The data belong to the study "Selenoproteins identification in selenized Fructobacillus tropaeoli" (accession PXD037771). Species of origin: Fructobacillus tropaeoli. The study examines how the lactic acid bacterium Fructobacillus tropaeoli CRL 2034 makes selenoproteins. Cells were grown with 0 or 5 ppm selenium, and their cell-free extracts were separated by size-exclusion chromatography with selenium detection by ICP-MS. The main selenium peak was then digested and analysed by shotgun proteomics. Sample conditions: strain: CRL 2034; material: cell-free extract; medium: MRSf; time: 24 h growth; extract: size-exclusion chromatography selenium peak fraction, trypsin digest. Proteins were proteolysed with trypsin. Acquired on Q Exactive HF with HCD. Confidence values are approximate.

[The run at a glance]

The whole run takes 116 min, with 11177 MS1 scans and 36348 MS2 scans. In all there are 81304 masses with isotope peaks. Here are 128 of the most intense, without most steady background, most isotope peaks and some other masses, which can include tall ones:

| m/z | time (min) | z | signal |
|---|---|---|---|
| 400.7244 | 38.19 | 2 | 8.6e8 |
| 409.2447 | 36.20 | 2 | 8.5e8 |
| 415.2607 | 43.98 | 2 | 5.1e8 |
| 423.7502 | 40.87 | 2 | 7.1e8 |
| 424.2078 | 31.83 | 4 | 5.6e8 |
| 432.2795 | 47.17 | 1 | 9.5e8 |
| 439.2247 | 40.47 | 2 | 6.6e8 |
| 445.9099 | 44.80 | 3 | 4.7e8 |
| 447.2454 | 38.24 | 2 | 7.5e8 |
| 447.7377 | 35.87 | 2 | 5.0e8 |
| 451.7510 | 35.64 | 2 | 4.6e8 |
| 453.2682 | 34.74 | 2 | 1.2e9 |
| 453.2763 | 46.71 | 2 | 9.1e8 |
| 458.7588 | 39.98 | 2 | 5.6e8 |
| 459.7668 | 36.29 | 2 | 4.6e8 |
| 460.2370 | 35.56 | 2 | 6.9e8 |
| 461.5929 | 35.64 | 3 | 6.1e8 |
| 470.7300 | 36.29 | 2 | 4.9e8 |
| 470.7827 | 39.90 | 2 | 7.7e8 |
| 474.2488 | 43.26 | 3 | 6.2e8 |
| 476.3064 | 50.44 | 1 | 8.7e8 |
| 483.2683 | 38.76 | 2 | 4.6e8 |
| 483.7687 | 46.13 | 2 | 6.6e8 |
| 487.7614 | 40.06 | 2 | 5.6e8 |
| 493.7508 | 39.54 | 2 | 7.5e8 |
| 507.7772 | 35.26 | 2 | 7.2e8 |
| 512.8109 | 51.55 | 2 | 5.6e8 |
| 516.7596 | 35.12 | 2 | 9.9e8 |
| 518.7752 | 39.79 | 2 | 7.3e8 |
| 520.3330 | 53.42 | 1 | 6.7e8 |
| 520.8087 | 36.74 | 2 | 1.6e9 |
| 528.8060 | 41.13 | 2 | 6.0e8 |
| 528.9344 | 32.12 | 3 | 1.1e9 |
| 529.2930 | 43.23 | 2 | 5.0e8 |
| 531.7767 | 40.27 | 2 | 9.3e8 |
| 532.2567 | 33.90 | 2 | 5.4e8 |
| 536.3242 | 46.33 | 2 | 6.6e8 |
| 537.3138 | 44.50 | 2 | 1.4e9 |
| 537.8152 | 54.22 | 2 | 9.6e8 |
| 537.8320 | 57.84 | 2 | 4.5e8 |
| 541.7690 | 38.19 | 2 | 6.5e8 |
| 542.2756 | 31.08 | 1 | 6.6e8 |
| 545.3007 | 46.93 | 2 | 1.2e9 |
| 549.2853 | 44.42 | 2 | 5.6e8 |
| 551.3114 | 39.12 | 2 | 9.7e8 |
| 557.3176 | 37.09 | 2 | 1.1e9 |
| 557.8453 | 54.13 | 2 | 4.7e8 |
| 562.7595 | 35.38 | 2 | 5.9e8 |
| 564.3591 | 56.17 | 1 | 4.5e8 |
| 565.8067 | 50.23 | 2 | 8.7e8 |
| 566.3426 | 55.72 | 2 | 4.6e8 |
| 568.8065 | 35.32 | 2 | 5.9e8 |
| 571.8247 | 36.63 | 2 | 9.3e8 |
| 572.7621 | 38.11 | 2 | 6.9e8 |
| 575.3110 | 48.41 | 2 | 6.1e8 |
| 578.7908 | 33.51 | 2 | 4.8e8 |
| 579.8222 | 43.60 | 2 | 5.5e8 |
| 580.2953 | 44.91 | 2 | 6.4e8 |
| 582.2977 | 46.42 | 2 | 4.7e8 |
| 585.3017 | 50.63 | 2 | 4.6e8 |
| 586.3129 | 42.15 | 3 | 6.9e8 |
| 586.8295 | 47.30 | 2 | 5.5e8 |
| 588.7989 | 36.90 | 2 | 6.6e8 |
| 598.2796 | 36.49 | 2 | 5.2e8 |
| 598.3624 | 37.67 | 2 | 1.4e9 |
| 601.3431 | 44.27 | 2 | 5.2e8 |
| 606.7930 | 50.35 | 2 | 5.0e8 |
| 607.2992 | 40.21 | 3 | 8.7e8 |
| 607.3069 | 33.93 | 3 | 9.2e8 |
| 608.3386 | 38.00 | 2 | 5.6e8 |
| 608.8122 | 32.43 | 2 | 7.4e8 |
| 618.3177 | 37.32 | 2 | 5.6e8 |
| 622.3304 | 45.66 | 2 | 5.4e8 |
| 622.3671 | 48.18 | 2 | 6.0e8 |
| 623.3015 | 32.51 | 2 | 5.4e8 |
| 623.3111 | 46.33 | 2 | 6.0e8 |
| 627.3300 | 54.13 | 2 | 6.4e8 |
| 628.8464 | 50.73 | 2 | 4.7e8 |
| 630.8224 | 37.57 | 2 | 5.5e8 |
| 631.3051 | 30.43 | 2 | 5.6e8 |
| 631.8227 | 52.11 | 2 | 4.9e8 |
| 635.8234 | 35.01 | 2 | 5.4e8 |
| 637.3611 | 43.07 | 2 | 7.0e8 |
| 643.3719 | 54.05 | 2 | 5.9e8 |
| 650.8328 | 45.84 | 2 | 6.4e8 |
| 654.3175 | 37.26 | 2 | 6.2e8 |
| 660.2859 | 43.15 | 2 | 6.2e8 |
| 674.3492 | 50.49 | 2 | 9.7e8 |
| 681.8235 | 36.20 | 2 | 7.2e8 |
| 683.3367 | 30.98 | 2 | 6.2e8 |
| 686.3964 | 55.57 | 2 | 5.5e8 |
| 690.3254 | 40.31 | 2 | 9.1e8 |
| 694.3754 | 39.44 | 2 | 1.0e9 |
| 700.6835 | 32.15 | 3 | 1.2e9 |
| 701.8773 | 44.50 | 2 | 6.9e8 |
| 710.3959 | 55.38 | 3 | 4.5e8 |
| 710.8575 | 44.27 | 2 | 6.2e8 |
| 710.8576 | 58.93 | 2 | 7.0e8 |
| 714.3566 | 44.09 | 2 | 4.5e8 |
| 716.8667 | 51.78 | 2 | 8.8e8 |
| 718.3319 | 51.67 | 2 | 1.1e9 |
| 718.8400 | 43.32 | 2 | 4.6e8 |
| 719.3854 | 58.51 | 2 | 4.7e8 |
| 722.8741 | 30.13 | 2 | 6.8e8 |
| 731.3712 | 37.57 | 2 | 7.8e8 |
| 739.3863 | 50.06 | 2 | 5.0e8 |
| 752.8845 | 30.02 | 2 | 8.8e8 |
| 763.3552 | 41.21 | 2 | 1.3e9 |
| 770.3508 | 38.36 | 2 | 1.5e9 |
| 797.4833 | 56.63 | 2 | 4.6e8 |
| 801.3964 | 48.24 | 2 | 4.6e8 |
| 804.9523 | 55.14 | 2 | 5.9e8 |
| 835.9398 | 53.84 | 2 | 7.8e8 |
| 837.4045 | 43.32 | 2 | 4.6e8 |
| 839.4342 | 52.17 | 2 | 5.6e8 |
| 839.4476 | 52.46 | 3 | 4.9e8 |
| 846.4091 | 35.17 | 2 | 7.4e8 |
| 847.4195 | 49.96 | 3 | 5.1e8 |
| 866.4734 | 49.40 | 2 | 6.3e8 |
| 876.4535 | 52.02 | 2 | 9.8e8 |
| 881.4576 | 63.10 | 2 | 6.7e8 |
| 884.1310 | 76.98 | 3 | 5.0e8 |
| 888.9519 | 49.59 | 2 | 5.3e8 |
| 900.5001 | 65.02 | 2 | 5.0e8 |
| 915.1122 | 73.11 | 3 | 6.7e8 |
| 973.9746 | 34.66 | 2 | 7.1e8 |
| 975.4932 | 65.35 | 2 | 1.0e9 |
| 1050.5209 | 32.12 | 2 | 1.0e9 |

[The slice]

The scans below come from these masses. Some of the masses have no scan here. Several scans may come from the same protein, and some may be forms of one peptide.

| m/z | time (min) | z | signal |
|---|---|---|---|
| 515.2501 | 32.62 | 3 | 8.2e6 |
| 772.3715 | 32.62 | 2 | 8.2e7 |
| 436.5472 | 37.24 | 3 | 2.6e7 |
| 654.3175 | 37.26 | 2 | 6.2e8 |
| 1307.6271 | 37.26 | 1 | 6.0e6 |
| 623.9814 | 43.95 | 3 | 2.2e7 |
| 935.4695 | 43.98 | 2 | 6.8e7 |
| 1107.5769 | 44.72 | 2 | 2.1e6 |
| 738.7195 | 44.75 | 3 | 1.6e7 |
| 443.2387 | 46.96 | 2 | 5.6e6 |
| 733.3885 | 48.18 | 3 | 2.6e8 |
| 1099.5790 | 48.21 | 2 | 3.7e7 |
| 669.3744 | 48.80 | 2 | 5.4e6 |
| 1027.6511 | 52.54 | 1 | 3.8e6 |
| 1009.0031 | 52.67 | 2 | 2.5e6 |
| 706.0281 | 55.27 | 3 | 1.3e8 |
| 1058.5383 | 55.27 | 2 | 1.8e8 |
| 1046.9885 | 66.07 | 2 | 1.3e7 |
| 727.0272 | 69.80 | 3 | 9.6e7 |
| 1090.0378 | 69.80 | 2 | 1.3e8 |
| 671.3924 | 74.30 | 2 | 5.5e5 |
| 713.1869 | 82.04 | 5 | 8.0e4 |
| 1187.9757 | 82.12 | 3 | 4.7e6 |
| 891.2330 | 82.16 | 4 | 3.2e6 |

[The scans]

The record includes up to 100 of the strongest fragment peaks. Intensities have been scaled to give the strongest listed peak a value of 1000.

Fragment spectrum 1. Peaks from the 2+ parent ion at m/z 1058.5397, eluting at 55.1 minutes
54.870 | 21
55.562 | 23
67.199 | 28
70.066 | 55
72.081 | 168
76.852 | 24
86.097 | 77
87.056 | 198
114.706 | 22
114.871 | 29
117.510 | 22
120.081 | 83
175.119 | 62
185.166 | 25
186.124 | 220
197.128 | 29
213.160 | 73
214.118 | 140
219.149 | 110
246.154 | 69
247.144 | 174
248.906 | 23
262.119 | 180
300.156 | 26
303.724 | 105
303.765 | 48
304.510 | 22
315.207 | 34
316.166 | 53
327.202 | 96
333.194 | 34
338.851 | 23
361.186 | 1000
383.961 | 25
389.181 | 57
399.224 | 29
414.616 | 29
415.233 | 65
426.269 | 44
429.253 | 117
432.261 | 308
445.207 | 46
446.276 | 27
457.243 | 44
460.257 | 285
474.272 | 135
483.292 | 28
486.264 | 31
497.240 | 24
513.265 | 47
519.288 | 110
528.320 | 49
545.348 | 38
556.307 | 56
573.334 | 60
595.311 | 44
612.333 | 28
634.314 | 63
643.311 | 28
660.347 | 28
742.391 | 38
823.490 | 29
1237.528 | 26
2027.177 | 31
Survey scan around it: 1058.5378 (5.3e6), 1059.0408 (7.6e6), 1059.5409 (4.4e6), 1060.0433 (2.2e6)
Leading candidate: VFNVLGEPVDNAGAVDSSVAR - probable
Protein: ATP synthase subunit beta (atpD, A0A3F3H0Q5)
Ion assignments: 361.19 [b3], 432.26 [y4], 460.26 [b4], 186.12 [int. NV-CO], 87.06 [N immonium], 262.12 [int. FN], 247.14 [b2], 72.08 [V immonium], 214.12 [int. NV], 474.27 [int. FNVL], 519.29 [y5], 219.15 [a2], 327.20 [int. NVL], 120.08 [F immonium], 86.10 [L/I immonium], 213.16 [int. VL], 246.15 [y2], 415.23 [y4-NH3], 634.31 [y6], 175.12 [y1], 573.33 [b5], 556.31 [b5-NH3], 70.07 [P immonium], 545.35 [a5], 333.19 [a3], 197.13 [int. PV], 399.22 [int. VLGE], 300.16 [int. LGE], 185.17 [int. VL-CO]

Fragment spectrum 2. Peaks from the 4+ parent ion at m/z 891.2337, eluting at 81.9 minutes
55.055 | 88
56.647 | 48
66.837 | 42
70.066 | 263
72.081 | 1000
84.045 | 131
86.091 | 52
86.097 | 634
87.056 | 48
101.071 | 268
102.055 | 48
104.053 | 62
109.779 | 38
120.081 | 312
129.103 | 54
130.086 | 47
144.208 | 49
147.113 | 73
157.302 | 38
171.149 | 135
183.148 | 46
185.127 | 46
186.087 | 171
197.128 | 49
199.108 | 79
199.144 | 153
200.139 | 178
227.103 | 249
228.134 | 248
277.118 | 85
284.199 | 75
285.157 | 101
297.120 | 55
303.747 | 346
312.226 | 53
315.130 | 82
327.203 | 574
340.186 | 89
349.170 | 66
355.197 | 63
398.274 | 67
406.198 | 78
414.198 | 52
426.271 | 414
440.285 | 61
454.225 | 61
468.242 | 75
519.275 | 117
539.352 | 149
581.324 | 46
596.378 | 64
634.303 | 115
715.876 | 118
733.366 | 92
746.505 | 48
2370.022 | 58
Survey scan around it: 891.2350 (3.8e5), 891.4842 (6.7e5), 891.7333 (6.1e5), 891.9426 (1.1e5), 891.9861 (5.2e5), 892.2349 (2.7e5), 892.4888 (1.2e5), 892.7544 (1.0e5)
Leading candidate: VVQVIGPVVDVAFEEGQVVPEINNALLVDLGSDK - probable
Protein: ATP synthase subunit beta (atpD, A0A3F3H0Q5)
Ion assignments: 72.08 [V immonium], 86.10 [L/I immonium], 327.20 [b3], 426.27 [b4], 120.08 [F immonium], 101.07 [Q immonium], 70.07 [P immonium], 227.10 [int. PE], 228.13 [int. VQ], 200.14 [int. VQ-CO], 186.09 [int. GQ], 199.14 [b2], 539.35 [b5], 171.15 [a2], 84.05 [E-H2O immonium], 519.28 [y5], 634.30 [y6], 285.16 [int. GQV], 733.37 [y7], 340.19 [int. PEI], 277.12 [int. FE], 315.13 [int. EGQ], 199.11 [int. PE-CO], 406.20 [y4], 147.11 [y1], 398.27 [a4], 349.17 [y3], 596.38 [b6], 440.29 [int. VQVI], 297.12 [int. EGQ-H2O], 129.10 [y1-H2O], 414.20 [int. EGQV], 197.13 [int. PV], 102.06 [E immonium], 87.06 [N immonium], 130.09 [y1-NH3], 185.13 [int. AL]

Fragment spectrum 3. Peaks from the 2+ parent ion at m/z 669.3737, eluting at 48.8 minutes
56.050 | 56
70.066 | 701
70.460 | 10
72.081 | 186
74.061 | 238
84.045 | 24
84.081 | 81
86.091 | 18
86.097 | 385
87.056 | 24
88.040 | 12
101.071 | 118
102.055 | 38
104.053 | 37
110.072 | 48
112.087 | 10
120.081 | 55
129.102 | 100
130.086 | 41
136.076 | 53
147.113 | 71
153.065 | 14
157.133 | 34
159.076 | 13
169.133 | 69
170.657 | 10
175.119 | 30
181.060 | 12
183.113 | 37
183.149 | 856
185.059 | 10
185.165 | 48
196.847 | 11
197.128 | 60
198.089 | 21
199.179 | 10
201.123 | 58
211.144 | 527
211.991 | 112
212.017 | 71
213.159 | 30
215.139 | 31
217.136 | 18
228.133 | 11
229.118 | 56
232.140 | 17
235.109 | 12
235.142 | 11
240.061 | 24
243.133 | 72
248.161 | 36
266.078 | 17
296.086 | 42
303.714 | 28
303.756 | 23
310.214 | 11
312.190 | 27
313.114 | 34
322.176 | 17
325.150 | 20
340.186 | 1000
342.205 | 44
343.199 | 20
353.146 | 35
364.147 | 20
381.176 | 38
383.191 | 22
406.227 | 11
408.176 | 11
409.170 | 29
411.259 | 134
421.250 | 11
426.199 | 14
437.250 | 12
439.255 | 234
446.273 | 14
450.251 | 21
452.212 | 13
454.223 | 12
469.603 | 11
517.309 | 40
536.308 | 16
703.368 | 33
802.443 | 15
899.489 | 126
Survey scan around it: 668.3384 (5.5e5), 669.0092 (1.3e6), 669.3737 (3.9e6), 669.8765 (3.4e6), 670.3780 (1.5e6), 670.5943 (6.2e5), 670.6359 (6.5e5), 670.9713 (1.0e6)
Leading candidate: PIEVPVGEATLGR - secure
Protein: ATP synthase subunit beta (atpD, A0A3F3H0Q5)
Ion assignments: 340.19 [b3], 183.15 [a2], 70.07 [P immonium], 211.14 [b2], 86.10 [L/I immonium], 74.06 [T immonium], 439.26 [b4], 72.08 [V immonium], 411.26 [a4], 899.49 [y9], 243.13 [int. IE], 169.13 [int. VP-CO], 197.13 [int. VP], 201.12 [int. EV-CO], 229.12 [int. EV], 342.21 [int. IEV], 517.31 [y5], 102.06 [E immonium], 703.37 [y7], 215.14 [int. TL], 175.12 [y1], 312.19 [a3], 84.05 [E-H2O immonium], 383.19 [int. PVGE], 450.25 [y9(2+)], 343.20 [int. ATLG], 232.14 [y2], 322.18 [b3-H2O], 536.31 [b5], 802.44 [y8], 446.27 [y4], 112.09 [R-NH3 immonium]

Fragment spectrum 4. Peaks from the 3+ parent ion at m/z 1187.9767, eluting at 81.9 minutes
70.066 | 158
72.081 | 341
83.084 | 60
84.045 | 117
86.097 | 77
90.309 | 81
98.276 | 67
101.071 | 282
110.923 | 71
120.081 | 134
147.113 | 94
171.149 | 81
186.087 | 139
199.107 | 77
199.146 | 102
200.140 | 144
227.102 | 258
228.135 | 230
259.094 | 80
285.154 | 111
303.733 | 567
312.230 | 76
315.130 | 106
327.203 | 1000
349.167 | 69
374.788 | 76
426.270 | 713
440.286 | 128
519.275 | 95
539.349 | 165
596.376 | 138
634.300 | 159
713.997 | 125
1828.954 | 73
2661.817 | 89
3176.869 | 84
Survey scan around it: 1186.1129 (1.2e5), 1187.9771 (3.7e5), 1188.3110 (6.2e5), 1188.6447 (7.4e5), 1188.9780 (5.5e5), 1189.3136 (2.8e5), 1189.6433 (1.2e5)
The same neutral mass as scan 2, at another charge and at about the same time. Recurring here: scan 2's b3, b4, b5, b6, y1, y3, y5 and y6.
Leading candidate: VVQVIGPVVDVAFEEGQVVPEINNALLVDLGSDK - probable
Protein: ATP synthase subunit beta (atpD, A0A3F3H0Q5)
Ion assignments: 327.20 [b3], 426.27 [b4], 72.08 [V immonium], 101.07 [Q immonium], 227.10 [int. PE], 228.14 [int. VQ], 539.35 [b5], 634.30 [y6], 70.07 [P immonium], 200.14 [int. VQ-CO], 186.09 [int. GQ], 596.38 [b6], 120.08 [F immonium], 440.29 [int. VQVI], 84.05 [E-H2O immonium], 285.15 [int. GQV], 315.13 [int. EGQ], 199.15 [b2], 519.28 [y5], 147.11 [y1], 171.15 [a2], 259.09 [int. EE], 199.11 [int. PE-CO], 86.10 [L/I immonium], 349.17 [y3]

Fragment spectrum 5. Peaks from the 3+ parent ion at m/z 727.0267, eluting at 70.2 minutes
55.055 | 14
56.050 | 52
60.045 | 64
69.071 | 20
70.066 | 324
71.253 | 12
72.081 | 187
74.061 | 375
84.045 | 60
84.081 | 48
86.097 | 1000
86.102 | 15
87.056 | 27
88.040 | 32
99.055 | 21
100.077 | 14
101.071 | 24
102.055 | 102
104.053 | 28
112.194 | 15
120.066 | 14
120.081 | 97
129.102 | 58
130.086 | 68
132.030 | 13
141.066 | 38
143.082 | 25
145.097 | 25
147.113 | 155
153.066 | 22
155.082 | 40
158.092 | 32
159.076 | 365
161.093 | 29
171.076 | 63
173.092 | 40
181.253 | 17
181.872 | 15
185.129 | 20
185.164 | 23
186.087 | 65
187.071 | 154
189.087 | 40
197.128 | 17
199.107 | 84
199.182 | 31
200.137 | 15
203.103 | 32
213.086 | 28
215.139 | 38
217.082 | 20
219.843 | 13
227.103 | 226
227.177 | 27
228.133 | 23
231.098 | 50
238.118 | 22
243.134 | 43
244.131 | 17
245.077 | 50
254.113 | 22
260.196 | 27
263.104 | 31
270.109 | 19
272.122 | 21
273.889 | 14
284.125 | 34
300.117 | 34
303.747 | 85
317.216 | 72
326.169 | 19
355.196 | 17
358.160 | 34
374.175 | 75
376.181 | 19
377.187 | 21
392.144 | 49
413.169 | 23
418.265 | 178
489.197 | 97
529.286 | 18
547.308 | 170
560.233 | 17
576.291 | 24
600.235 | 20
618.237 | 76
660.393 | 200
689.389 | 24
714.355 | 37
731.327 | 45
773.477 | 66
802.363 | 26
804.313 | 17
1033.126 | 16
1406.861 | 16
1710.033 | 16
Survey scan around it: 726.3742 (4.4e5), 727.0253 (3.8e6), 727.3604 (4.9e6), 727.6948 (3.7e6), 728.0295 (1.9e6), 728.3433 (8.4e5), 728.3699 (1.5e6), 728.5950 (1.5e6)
Leading candidate: DAPEFDELATSTEILETGIK - secure
Protein: ATP synthase subunit beta (atpD, A0A3F3H0Q5)
Ion assignments: 86.10 [L/I immonium], 74.06 [y1(2+)], 159.08 [a2], 70.07 [P immonium], 227.10 [int. PE], 660.39 [y6], 418.27 [y4], 547.31 [y5], 147.11 [y1], 187.07 [b2], 102.06 [E immonium], 120.08 [F immonium], 489.20 [int. PEFD], 199.11 [int. PE-CO], 618.24 [int. PEFDE], 317.22 [y3], 130.09 [y1-NH3], 773.48 [y7], 60.05 [S immonium], 171.08 [int. TS-H2O], 84.05 [E-H2O immonium], 129.10 [y1-H2O], 245.08 [int. DE], 231.10 [int. TE], 392.14 [int. EFD], 84.08 [K-NH3 immonium], 731.33 [int. PEFDEL], 243.13 [int. EL], 173.09 [int. AT], 189.09 [int. TS], 155.08 [int. AT-H2O], 215.14 [int. EL-CO], 358.16 [int. DEL], 284.13 [b3], 88.04 [a1], 203.10 [int. TE-CO], 263.10 [int. FD], 199.18 [int. IL-CO], 161.09 [int. TS-CO], 213.09 [int. TE-H2O], 227.18 [int. IL], 260.20 [y2], 145.10 [int. AT-CO], 413.17 [b4], 185.13 [int. LA], 217.08 [int. DE-CO], 804.31 [b7], 560.23 [b5]

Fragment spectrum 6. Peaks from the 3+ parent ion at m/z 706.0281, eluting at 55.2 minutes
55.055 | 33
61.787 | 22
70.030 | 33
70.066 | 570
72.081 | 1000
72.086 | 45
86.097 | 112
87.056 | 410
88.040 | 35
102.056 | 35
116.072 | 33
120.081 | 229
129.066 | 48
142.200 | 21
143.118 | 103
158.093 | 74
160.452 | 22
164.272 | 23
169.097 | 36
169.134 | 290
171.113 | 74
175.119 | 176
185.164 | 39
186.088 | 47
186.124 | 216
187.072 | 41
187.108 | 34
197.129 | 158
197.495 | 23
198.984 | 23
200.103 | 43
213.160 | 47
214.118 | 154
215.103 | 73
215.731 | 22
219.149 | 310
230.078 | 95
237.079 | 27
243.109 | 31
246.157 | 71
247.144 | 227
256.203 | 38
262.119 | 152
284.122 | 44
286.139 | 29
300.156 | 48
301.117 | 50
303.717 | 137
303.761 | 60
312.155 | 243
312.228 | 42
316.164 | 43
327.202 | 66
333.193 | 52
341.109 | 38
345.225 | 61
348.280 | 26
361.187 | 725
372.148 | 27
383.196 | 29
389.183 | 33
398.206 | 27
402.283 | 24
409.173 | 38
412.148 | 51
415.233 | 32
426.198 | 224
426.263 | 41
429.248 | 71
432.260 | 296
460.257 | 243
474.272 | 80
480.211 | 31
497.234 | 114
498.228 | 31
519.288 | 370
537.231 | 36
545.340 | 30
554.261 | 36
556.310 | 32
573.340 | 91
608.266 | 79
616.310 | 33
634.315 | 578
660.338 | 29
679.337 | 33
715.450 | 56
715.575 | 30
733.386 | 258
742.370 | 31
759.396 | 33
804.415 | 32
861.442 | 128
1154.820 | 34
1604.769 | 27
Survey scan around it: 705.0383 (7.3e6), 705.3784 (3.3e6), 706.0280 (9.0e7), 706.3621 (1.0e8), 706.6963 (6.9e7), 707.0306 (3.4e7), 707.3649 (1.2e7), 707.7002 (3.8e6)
The same neutral mass as scan 1, in a different charge state and at about the same time. Recurring here: scan 1's b3, b4, b5, y1, y2, y4, y5 and y6.
Leading candidate: VFNVLGEPVDNAGAVDSSVAR - secure
Protein: ATP synthase subunit beta (atpD, A0A3F3H0Q5)
Ion assignments: 72.08 [V immonium], 361.19 [b3], 634.32 [y6], 70.07 [P immonium], 87.06 [N immonium], 519.29 [y5], 219.15 [a2], 432.26 [y4], 169.13 [int. PV-CO], 733.39 [y7], 460.26 [b4], 312.16 [int. PVD], 120.08 [F immonium], 247.14 [b2], 426.20 [int. PVDN], 186.12 [int. NV-CO], 175.12 [y1], 197.13 [int. PV], 214.12 [int. NV], 262.12 [int. FN], 861.44 [y9], 497.23 [int. PVDNA], 86.10 [L/I immonium], 143.12 [int. LG-CO], 230.08 [int. DN], 573.34 [b5], 474.27 [int. FNVL], 171.11 [int. LG], 158.09 [y1-NH3], 215.10 [int. VD], 246.16 [y2], 327.20 [int. NVL], 345.23 [y3], 333.19 [a3], 301.12 [int. DNA], 129.07 [int. AG], 300.16 [int. LGE], 213.16 [int. VL], 186.09 [int. NA], 284.12 [int. GEP], 200.10 [int. AGA], 187.07 [int. GE], 185.16 [int. VL-CO], 169.10 [int. SV-H2O], 554.26 [int. PVDNAG], 88.04 [D immonium], 102.06 [E immonium], 187.11 [int. SV], 679.34 [y14(2+)], 616.31 [y6-H2O], 759.40 [b7], 804.42 [y8], 556.31 [b5-NH3], 415.23 [y4-NH3], 243.11 [int. NAG], 742.37 [b7-NH3], 286.14 [int. AVD]

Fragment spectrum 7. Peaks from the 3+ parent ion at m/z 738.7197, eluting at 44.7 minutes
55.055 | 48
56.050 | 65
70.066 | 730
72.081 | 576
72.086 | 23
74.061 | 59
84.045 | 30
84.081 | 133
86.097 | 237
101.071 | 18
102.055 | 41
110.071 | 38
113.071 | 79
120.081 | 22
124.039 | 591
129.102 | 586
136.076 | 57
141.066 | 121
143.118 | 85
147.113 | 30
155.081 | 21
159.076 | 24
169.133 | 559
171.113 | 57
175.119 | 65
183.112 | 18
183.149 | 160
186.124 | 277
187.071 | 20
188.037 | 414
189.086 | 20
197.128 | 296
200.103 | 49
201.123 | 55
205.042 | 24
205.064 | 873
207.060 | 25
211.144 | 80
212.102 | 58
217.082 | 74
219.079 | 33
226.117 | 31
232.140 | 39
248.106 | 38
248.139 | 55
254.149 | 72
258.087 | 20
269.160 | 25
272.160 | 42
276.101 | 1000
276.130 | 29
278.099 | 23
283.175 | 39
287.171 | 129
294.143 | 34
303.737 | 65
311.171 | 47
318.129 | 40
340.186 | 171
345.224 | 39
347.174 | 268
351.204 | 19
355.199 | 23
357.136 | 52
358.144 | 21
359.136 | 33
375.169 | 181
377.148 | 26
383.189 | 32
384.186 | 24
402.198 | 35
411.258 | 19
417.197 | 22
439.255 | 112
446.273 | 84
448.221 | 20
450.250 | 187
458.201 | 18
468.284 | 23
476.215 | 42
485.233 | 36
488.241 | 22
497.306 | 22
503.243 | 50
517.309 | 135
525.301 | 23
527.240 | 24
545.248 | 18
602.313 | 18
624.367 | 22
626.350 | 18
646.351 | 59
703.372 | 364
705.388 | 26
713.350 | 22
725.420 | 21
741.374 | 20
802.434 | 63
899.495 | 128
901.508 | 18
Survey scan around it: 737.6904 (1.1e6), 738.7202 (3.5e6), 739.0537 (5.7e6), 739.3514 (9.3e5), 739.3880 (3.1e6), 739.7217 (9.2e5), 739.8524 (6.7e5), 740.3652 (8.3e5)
Against scan 3, the neutral mass is about 876.40 Da heavier. Recurring here: that scan's y1, y2, y4, y5, y7, y8, y9 and y9(2+).
Leading candidate: GM[+15.9949]AVTDTGKPIEVPVGEATLGR - secure
Protein: ATP synthase subunit beta (atpD, A0A3F3H0Q5)
Ion assignments: 276.10 [b3], 205.06 [b2], 70.07 [P immonium], 72.08 [V immonium], 169.13 [int. VP-CO], 703.37 [y7], 197.13 [int. VP], 186.12 [int. GK], 347.17 [a4], 86.10 [L/I immonium], 450.25 [y9(2+)], 375.17 [b4], 340.19 [int. PIE], 183.15 [int. PI-CO], 517.31 [y5], 84.08 [K-NH3 immonium], 287.17 [int. TGK], 899.50 [y9], 141.07 [b2-CH4SO], 439.26 [int. PIEV], 143.12 [int. AV-CO], 446.27 [y4], 211.14 [int. PI], 217.08 [int. TD], 254.15 [int. PVG], 175.12 [y1], 802.43 [y8], 74.06 [T immonium], 646.35 [y6], 212.10 [b3-CH4SO], 171.11 [int. AV], 201.12 [int. VT], 311.17 [b4-CH4SO], 476.22 [b5], 272.16 [int. AVT], 102.06 [E immonium], 318.13 [int. TDT], 283.18 [int. GKP], 232.14 [y2], 345.22 [y3], 248.11 [a3], 402.20 [int. DTGK], 219.08 [int. M[+15.9949]A], 383.19 [int. PVGE], 84.05 [E-H2O immonium], 269.16 [int. TGK-H2O], 159.08 [int. TG], 468.28 [int. KPIE], 417.20 [int. VTDT], 187.07 [int. GE], 448.22 [a5], 189.09 [int. TD-CO], 258.09 [b3-H2O], 458.20 [b5-H2O], 183.11 [int. VT-H2O]

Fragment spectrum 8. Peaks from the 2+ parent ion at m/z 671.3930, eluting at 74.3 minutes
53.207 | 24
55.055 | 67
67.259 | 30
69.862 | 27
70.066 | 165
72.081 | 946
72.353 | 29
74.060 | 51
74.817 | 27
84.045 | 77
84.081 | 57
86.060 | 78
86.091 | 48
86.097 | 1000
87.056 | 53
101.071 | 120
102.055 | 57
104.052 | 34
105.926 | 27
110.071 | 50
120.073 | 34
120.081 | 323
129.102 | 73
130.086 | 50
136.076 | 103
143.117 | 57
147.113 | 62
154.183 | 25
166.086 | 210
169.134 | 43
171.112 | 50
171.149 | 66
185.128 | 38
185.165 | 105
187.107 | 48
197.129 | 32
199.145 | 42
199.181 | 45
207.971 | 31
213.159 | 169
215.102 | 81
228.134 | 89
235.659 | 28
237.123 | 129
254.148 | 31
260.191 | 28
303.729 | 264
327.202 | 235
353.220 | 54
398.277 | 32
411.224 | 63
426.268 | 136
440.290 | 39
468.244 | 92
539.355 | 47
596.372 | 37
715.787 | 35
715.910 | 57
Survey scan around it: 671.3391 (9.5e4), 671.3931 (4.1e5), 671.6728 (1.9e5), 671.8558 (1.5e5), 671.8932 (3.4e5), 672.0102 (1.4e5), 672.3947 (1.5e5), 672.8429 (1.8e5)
Relative to scan 2, this peptide measures about 2220.13 Da lighter. Recurring here: scan 2's b2, b3, b4, b5 and b6.
Leading candidate: VVQVIGPVVDVAF - secure
Protein: ATP synthase subunit beta (atpD, A0A3F3H0Q5)
Ion assignments: 86.10 [L/I immonium], 72.08 [V immonium], 120.08 [F immonium], 327.20 [b3], 166.09 [y1], 213.16 [int. VI], 70.07 [P immonium], 426.27 [b4], 237.12 [y2], 101.07 [Q immonium], 185.17 [int. VI-CO], 228.13 [int. VQ], 215.10 [int. VD], 84.05 [Q-NH3 immonium], 171.15 [a2], 411.22 [int. PVVD], 143.12 [int. IG-CO], 353.22 [int. GPVV], 171.11 [int. IG], 187.11 [int. VD-CO], 539.36 [b5], 169.13 [int. PV-CO], 199.15 [b2], 596.37 [b6], 398.28 [a4], 197.13 [int. PV], 254.15 [int. GPV]

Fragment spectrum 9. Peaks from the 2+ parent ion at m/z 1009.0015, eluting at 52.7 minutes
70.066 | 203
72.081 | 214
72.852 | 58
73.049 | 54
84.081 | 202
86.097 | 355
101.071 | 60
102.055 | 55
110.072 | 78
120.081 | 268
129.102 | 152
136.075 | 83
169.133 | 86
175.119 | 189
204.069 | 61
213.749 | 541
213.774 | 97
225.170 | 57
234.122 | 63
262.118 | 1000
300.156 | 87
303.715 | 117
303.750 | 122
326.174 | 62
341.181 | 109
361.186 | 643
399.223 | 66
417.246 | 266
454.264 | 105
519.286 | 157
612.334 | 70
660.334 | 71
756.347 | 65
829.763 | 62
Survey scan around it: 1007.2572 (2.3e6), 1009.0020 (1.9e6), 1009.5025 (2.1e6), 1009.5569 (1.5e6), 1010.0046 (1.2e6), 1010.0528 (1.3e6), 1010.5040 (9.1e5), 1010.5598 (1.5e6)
Relative to scan 6, this peptide measures about 99.07 Da lighter. Shared peaks include that scan's y1 and y5. Moved by the same mass: that scan's b3 to 262.12 (b2 here), b4 to 361.19 (b3 here), b7 to 660.33 (b6 here).
Leading candidate: FNVLGEPVDNAGAVDSSVAR - favoured
Protein: ATP synthase subunit beta (atpD, A0A3F3H0Q5), if the peptide is right
Ion assignments: 262.12 [b2], 361.19 [b3], 86.10 [L/I immonium], 120.08 [F immonium], 72.08 [V immonium], 70.07 [P immonium], 175.12 [y1], 519.29 [y5], 300.16 [int. LGE], 660.33 [b6], 399.22 [int. VLGE], 234.12 [a2], 102.06 [E immonium]

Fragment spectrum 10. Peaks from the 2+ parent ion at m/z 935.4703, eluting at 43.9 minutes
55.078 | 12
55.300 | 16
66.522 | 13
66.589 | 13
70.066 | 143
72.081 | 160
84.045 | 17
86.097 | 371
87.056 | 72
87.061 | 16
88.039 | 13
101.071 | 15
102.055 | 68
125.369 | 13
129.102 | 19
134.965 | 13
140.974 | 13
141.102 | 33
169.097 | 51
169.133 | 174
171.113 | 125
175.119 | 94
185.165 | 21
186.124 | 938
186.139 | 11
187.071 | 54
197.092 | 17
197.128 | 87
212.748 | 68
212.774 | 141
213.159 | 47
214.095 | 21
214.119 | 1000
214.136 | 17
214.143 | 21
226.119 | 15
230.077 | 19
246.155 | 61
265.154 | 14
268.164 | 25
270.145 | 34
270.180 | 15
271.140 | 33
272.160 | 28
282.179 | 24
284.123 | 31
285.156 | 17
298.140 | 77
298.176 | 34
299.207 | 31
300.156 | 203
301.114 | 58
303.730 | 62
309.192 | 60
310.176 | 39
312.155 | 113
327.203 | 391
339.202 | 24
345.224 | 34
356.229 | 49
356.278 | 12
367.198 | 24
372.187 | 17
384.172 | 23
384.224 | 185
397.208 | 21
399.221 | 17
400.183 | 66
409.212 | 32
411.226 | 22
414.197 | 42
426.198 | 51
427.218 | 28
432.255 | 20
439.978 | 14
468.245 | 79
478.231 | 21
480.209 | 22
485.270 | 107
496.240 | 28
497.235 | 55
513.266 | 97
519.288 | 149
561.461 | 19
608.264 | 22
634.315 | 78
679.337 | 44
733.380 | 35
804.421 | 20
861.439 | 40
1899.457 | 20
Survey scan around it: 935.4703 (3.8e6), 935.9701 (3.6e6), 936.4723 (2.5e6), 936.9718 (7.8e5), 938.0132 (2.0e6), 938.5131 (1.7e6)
Against scan 6, the neutral mass is about 246.14 Da lighter. Recurring here: that scan's y3, y4, y5, y6, y7, y8, y9 and y14(2+). Moved by the same mass: that scan's b4 to 214.12 (b2 here), b5 to 327.20 (b3 here), b7 to 513.27 (b5 here).
Leading candidate: NVLGEPVDNAGAVDSSVAR - secure
Protein: ATP synthase subunit beta (atpD, A0A3F3H0Q5)
Ion assignments: 214.12 [b2], 186.12 [a2], 327.20 [b3], 86.10 [L/I immonium], 300.16 [int. LGE], 384.22 [b4], 169.13 [int. PV-CO], 72.08 [V immonium], 519.29 [y5], 70.07 [P immonium], 171.11 [int. LG], 312.16 [int. PVD], 485.27 [a5], 513.27 [b5], 175.12 [y1], 197.13 [int. PV], 634.32 [y6], 87.06 [a1], 102.06 [E immonium], 400.18 [int. VDNA], 246.16 [y2], 309.19 [b3-H2O], 301.11 [int. DNA], 497.24 [int. PVDNA], 187.07 [int. GE], 426.20 [int. PVDN], 356.23 [a4], 213.16 [int. VL], 679.34 [y14(2+)], 861.44 [y9], 310.18 [b3-NH3], 733.38 [y7], 345.22 [y3], 299.21 [a3], 284.12 [int. GEP], 496.24 [b5-NH3], 367.20 [b4-NH3], 397.21 [int. LGEP], 185.17 [int. VL-CO], 804.42 [y8], 432.26 [y4], 230.08 [int. DN], 197.09 [b2-NH3], 84.05 [E-H2O immonium], 399.22 [int. VLGE], 270.18 [int. VLG], 88.04 [D immonium]

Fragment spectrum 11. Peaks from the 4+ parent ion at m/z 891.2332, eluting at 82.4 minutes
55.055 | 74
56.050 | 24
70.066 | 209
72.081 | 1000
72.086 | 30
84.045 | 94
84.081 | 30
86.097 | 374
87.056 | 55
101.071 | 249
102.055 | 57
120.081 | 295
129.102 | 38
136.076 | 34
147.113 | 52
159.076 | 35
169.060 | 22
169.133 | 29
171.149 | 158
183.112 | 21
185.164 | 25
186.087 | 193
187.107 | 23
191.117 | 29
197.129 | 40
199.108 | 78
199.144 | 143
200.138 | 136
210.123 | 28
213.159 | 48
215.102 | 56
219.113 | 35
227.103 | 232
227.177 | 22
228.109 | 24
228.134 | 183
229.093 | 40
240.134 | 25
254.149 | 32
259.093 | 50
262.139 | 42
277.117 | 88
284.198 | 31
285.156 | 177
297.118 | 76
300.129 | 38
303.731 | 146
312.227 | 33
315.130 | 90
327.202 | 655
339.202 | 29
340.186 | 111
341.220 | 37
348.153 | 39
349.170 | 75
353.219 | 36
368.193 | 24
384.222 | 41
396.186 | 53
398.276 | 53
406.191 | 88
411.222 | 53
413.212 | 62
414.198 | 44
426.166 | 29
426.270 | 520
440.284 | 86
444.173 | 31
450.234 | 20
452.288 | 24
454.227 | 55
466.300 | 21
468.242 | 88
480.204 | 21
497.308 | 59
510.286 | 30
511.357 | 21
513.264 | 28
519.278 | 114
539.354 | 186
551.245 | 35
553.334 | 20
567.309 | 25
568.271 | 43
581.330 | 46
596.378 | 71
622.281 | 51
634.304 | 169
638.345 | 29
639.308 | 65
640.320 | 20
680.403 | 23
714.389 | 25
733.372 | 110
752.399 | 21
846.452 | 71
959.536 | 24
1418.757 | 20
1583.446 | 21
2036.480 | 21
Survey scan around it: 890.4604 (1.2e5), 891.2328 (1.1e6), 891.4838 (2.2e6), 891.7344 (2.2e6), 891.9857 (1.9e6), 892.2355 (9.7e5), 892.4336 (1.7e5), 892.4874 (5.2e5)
The same precursor as scan 2 and at about the same time. Recurring here: scan 2's b5, b6, y1, y3, y4, y5, y6 and y7.
Leading candidate: VVQVIGPVVDVAFEEGQVVPEINNALLVDLGSDK - probable
Protein: ATP synthase subunit beta (atpD, A0A3F3H0Q5)
Ion assignments: 72.08 [V immonium], 327.20 [b3], 426.27 [b4], 86.10 [L/I immonium], 120.08 [F immonium], 101.07 [Q immonium], 227.10 [int. PE], 70.07 [P immonium], 186.09 [int. GQ], 539.35 [b5], 228.13 [int. VQ], 285.16 [int. GQV], 634.30 [y6], 171.15 [a2], 199.14 [b2], 200.14 [int. VQ-CO], 519.28 [y5], 340.19 [int. PEI], 733.37 [y7], 84.05 [E-H2O immonium], 315.13 [int. EGQ], 406.19 [y4], 277.12 [int. FE], 440.28 [int. VQVI], 199.11 [int. PE-CO], 297.12 [int. EGQ-H2O], 349.17 [y3], 596.38 [b6], 846.45 [y8], 639.31 [int. PEINNA], 413.21 [int. INNA], 102.06 [E immonium], 215.10 [int. VD], 87.06 [N immonium], 454.23 [int. PEIN], 411.22 [int. PVVD], 398.28 [a4], 147.11 [y1], 259.09 [int. EE], 213.16 [int. VI], 581.33 [int. PVVDVA], 414.20 [int. EGQV], 568.27 [int. PEINN], 262.14 [y2], 384.22 [int. GQVV], 197.13 [int. PV], 229.09 [int. NN], 348.15 [int. AFE], 300.13 [int. NNA], 129.10 [y1-H2O], 341.22 [int. QVI], 353.22 [int. GPVV], 219.11 [int. AF], 254.15 [int. GPV], 444.17 [int. EEGQ], 84.08 [K-NH3 immonium], 169.13 [int. PV-CO], 191.12 [int. AF-CO], 185.16 [int. VI-CO], 959.54 [y9], 228.11 [int. PE M+1], 187.11 [int. VD-CO], 227.18 [int. LL], 511.36 [a5]

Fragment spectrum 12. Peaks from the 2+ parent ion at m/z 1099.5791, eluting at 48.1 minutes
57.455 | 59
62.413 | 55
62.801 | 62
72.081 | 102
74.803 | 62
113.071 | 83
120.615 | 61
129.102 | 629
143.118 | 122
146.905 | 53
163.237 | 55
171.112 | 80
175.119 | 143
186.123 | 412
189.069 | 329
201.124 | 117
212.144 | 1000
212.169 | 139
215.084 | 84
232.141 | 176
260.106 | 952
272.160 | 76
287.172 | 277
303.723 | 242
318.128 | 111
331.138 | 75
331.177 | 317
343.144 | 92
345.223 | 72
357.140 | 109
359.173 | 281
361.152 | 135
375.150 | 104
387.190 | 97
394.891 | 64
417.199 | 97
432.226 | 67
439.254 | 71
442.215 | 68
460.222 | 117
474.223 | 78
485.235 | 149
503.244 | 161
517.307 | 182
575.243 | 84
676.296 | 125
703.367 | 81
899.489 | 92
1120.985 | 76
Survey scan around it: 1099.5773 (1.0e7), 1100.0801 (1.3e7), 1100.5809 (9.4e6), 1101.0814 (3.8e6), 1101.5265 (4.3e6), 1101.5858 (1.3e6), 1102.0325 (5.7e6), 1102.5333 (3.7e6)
Against scan 7, this peptide measures about 15.99 Da lighter. Shared peaks include that scan's y1, y2, y3, y5, y7 and y9. Shifted by that mass: scan 7's b2 to 189.07, b3 to 260.11, b4 to 359.17, b5 to 460.22.
Leading candidate: GMAVTDTGKPIEVPVGEATLGR - secure
Protein: ATP synthase subunit beta (atpD, A0A3F3H0Q5)
Ion assignments: 260.11 [b3], 189.07 [b2], 331.18 [a4], 359.17 [b4], 287.17 [int. TGK], 517.31 [y5], 232.14 [y2], 175.12 [y1], 676.30 [b7], 460.22 [b5], 318.13 [int. TDT], 375.15 [int. TDTG], 72.08 [V immonium], 417.20 [int. VTDT], 899.49 [y9], 575.24 [b6], 703.37 [y7], 272.16 [int. AVT], 345.22 [y3], 439.25 [int. PIEV], 442.22 [b5-H2O], 432.23 [a5]

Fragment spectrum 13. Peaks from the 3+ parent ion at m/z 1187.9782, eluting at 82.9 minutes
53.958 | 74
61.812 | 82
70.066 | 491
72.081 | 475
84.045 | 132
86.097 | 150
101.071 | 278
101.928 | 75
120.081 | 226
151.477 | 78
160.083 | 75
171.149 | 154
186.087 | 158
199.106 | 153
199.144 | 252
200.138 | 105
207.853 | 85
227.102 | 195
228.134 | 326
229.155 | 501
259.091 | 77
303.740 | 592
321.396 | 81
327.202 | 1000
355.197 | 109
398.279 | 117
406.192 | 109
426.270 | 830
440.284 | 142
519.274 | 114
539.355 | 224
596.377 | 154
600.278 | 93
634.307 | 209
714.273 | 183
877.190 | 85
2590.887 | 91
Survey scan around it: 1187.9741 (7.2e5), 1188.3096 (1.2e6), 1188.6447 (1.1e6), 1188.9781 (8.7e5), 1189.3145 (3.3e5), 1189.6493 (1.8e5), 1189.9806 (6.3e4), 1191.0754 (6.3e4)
Same precursor as scan 4. Recurring here: that scan's b2, b3, b4, b5, b6, y5 and y6.
Leading candidate: VVQVIGPVVDVAFEEGQVVPEINNALLVDLGSDK - uncertain
Protein: ATP synthase subunit beta (atpD, A0A3F3H0Q5), if the peptide is right
Ion assignments: 327.20 [b3], 426.27 [b4], 70.07 [P immonium], 72.08 [V immonium], 228.13 [int. VQ], 101.07 [Q immonium], 199.14 [b2], 120.08 [F immonium], 539.36 [b5], 634.31 [y6], 227.10 [int. PE], 186.09 [int. GQ], 171.15 [a2], 596.38 [b6], 199.11 [int. PE-CO], 86.10 [L/I immonium], 440.28 [int. VQVI], 84.05 [E-H2O immonium], 519.27 [y5], 406.19 [y4], 200.14 [int. VQ-CO], 259.09 [int. EE]

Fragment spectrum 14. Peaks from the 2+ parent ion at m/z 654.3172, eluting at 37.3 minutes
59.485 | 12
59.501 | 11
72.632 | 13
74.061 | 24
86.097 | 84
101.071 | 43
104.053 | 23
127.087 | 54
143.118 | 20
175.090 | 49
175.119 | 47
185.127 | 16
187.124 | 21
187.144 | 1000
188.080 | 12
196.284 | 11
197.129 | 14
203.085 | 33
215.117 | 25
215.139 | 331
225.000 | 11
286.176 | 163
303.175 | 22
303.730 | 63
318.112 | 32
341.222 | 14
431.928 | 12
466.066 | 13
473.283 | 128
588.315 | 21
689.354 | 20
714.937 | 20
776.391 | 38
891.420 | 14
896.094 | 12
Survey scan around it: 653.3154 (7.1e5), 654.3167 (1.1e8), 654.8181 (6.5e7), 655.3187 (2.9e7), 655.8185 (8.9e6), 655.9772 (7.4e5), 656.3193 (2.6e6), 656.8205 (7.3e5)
Leading candidate: TIAMDSTDGLQR - secure
Protein: ATP synthase subunit beta (atpD, A0A3F3H0Q5)
Ion assignments: 187.14 [a2], 215.14 [b2], 286.18 [b3], 473.28 [y4], 86.10 [L/I immonium], 175.09 [int. AM-CO], 175.12 [y1], 101.07 [Q immonium], 776.39 [y7], 203.09 [int. AM], 318.11 [int. AMD], 74.06 [a1], 104.05 [M immonium], 303.18 [y2], 588.32 [y5], 689.35 [y6], 185.13 [int. IA], 197.13 [b2-H2O], 891.42 [y8]

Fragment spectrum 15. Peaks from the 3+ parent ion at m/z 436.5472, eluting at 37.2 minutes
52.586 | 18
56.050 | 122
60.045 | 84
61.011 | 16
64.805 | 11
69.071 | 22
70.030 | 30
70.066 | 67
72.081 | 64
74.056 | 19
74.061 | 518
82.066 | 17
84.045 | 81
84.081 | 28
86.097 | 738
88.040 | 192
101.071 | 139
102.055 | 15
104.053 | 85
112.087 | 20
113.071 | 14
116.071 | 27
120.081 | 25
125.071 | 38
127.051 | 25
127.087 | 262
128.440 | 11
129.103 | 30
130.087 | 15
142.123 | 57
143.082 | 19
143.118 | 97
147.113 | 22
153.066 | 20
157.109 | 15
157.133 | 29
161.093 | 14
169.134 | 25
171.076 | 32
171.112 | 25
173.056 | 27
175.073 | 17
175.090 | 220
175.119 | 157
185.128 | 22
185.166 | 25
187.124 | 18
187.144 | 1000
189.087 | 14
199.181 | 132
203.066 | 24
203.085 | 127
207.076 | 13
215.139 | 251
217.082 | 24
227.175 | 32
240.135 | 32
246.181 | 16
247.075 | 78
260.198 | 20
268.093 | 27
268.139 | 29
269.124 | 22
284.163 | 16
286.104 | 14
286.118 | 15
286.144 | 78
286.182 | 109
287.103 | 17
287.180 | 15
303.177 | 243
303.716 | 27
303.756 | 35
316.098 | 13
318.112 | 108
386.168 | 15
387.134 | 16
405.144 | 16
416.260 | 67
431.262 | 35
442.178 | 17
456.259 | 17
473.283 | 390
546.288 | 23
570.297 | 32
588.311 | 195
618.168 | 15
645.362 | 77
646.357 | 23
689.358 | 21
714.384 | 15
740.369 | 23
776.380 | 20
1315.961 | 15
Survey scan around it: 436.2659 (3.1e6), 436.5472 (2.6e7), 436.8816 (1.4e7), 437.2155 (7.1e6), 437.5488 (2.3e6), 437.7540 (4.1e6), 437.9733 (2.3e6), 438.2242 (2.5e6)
Same neutral mass as scan 14, at another charge and at about the same time. The peaks in common include that scan's b2, y1, y2, y4, y5 and y6.
Leading candidate: TIAMDSTDGLQR - secure
Protein: ATP synthase subunit beta (atpD, A0A3F3H0Q5)
Ion assignments: 187.14 [a2], 86.10 [L/I immonium], 74.06 [a1], 473.28 [y4], 215.14 [b2], 303.18 [y2], 175.09 [int. AM-CO], 588.31 [y5], 88.04 [D immonium], 175.12 [y1], 101.07 [Q immonium], 203.09 [int. AM], 318.11 [int. AMD], 143.12 [int. GL-CO], 104.05 [M immonium], 60.05 [S immonium], 84.05 [Q-NH3 immonium], 286.14 [y5-NH3(2+)], 247.08 [int. MD], 416.26 [y3], 171.08 [int. ST-H2O], 570.30 [y5-H2O], 157.13 [int. IA-CO], 173.06 [int. DG], 171.11 [int. GL], 203.07 [int. DS], 217.08 [int. TD], 185.13 [int. IA], 689.36 [y6], 112.09 [R-NH3 immonium], 175.07 [int. DS-CO], 456.26 [y4-NH3], 405.14 [int. AMDS], 157.11 [y1-H2O], 189.09 [int. ST], 161.09 [int. ST-CO]

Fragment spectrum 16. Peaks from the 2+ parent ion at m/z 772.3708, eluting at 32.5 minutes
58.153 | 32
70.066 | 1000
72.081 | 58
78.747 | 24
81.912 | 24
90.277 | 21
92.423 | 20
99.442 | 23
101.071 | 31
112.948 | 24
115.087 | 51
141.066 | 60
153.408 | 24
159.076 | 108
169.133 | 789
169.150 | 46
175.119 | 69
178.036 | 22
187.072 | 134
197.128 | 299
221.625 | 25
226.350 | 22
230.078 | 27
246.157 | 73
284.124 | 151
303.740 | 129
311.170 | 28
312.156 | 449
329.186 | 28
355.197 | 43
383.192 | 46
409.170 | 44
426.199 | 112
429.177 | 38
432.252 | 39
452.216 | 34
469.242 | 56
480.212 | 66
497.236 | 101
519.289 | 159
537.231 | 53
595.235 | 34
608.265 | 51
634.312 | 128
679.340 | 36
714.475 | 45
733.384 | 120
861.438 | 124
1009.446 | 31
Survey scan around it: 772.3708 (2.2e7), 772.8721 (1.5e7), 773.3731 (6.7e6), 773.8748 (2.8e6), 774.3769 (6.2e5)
Relative to scan 10, this peptide measures about 326.20 Da lighter. Recurring here: scan 10's y1, y2, y5, y6, y7, y9 and y14(2+). Shifted by that mass: that scan's b5 to 187.07 (b2 here).
Leading candidate: GEPVDNAGAVDSSVAR - secure
Protein: ATP synthase subunit beta (atpD, A0A3F3H0Q5)
Ion assignments: 70.07 [P immonium], 169.13 [int. PV-CO], 312.16 [int. PVD], 197.13 [int. PV], 519.29 [y5], 284.12 [b3], 187.07 [b2], 634.31 [y6], 861.44 [y9], 733.38 [y7], 426.20 [int. PVDN], 159.08 [a2], 497.24 [int. PVDNA], 246.16 [y2], 175.12 [y1], 480.21 [b5-H2O], 72.08 [V immonium], 383.19 [b4], 355.20 [a4], 679.34 [y14(2+)], 595.24 [b6-NH3], 230.08 [int. DN]

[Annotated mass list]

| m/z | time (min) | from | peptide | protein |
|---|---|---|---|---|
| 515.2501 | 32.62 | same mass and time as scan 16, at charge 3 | GEPVDNAGAVDSSVAR | atpD |
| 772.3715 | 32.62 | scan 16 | GEPVDNAGAVDSSVAR | atpD |
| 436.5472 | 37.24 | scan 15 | TIAMDSTDGLQR | atpD |
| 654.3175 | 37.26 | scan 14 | TIAMDSTDGLQR | atpD |
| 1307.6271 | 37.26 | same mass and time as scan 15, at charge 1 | TIAMDSTDGLQR | atpD |
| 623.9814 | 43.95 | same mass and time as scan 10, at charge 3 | NVLGEPVDNAGAVDSSVAR | atpD |
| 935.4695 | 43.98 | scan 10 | NVLGEPVDNAGAVDSSVAR | atpD |
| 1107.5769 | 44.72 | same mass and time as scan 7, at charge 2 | GM[+15.9949]AVTDTGKPIEVPVGEATLGR | atpD |
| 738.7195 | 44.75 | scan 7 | GM[+15.9949]AVTDTGKPIEVPVGEATLGR | atpD |
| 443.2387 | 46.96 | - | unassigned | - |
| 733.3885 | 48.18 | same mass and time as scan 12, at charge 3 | GMAVTDTGKPIEVPVGEATLGR | atpD |
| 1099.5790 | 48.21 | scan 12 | GMAVTDTGKPIEVPVGEATLGR | atpD |
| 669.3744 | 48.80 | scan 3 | PIEVPVGEATLGR | atpD |
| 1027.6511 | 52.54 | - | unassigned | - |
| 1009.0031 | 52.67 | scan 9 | FNVLGEPVDNAGAVDSSVAR (uncertain) | atpD, if the peptide is right |
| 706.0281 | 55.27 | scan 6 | VFNVLGEPVDNAGAVDSSVAR | atpD |
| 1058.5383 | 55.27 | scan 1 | VFNVLGEPVDNAGAVDSSVAR | atpD |
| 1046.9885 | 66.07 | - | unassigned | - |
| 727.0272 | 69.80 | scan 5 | DAPEFDELATSTEILETGIK | atpD |
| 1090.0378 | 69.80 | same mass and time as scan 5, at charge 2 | DAPEFDELATSTEILETGIK | atpD |
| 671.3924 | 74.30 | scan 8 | VVQVIGPVVDVAF | atpD |
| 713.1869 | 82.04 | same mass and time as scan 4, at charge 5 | VVQVIGPVVDVAFEEGQVVPEINNALLVDLGSDK | atpD |
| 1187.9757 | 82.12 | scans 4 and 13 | VVQVIGPVVDVAFEEGQVVPEINNALLVDLGSDK | atpD |
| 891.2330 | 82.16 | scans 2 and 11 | VVQVIGPVVDVAFEEGQVVPEINNALLVDLGSDK | atpD |

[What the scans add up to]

- Scans 1, 2, 3, 4, 5, 6, 7, 8, 10, 11, 12, 14, 15 and 16: 9 peptides of ATP synthase subunit beta (atpD, A0A3F3H0Q5). These scans cover residues 6-39, 56-110 and 116-135 of its 466 residues. Scans 9 and 13 may belong here too.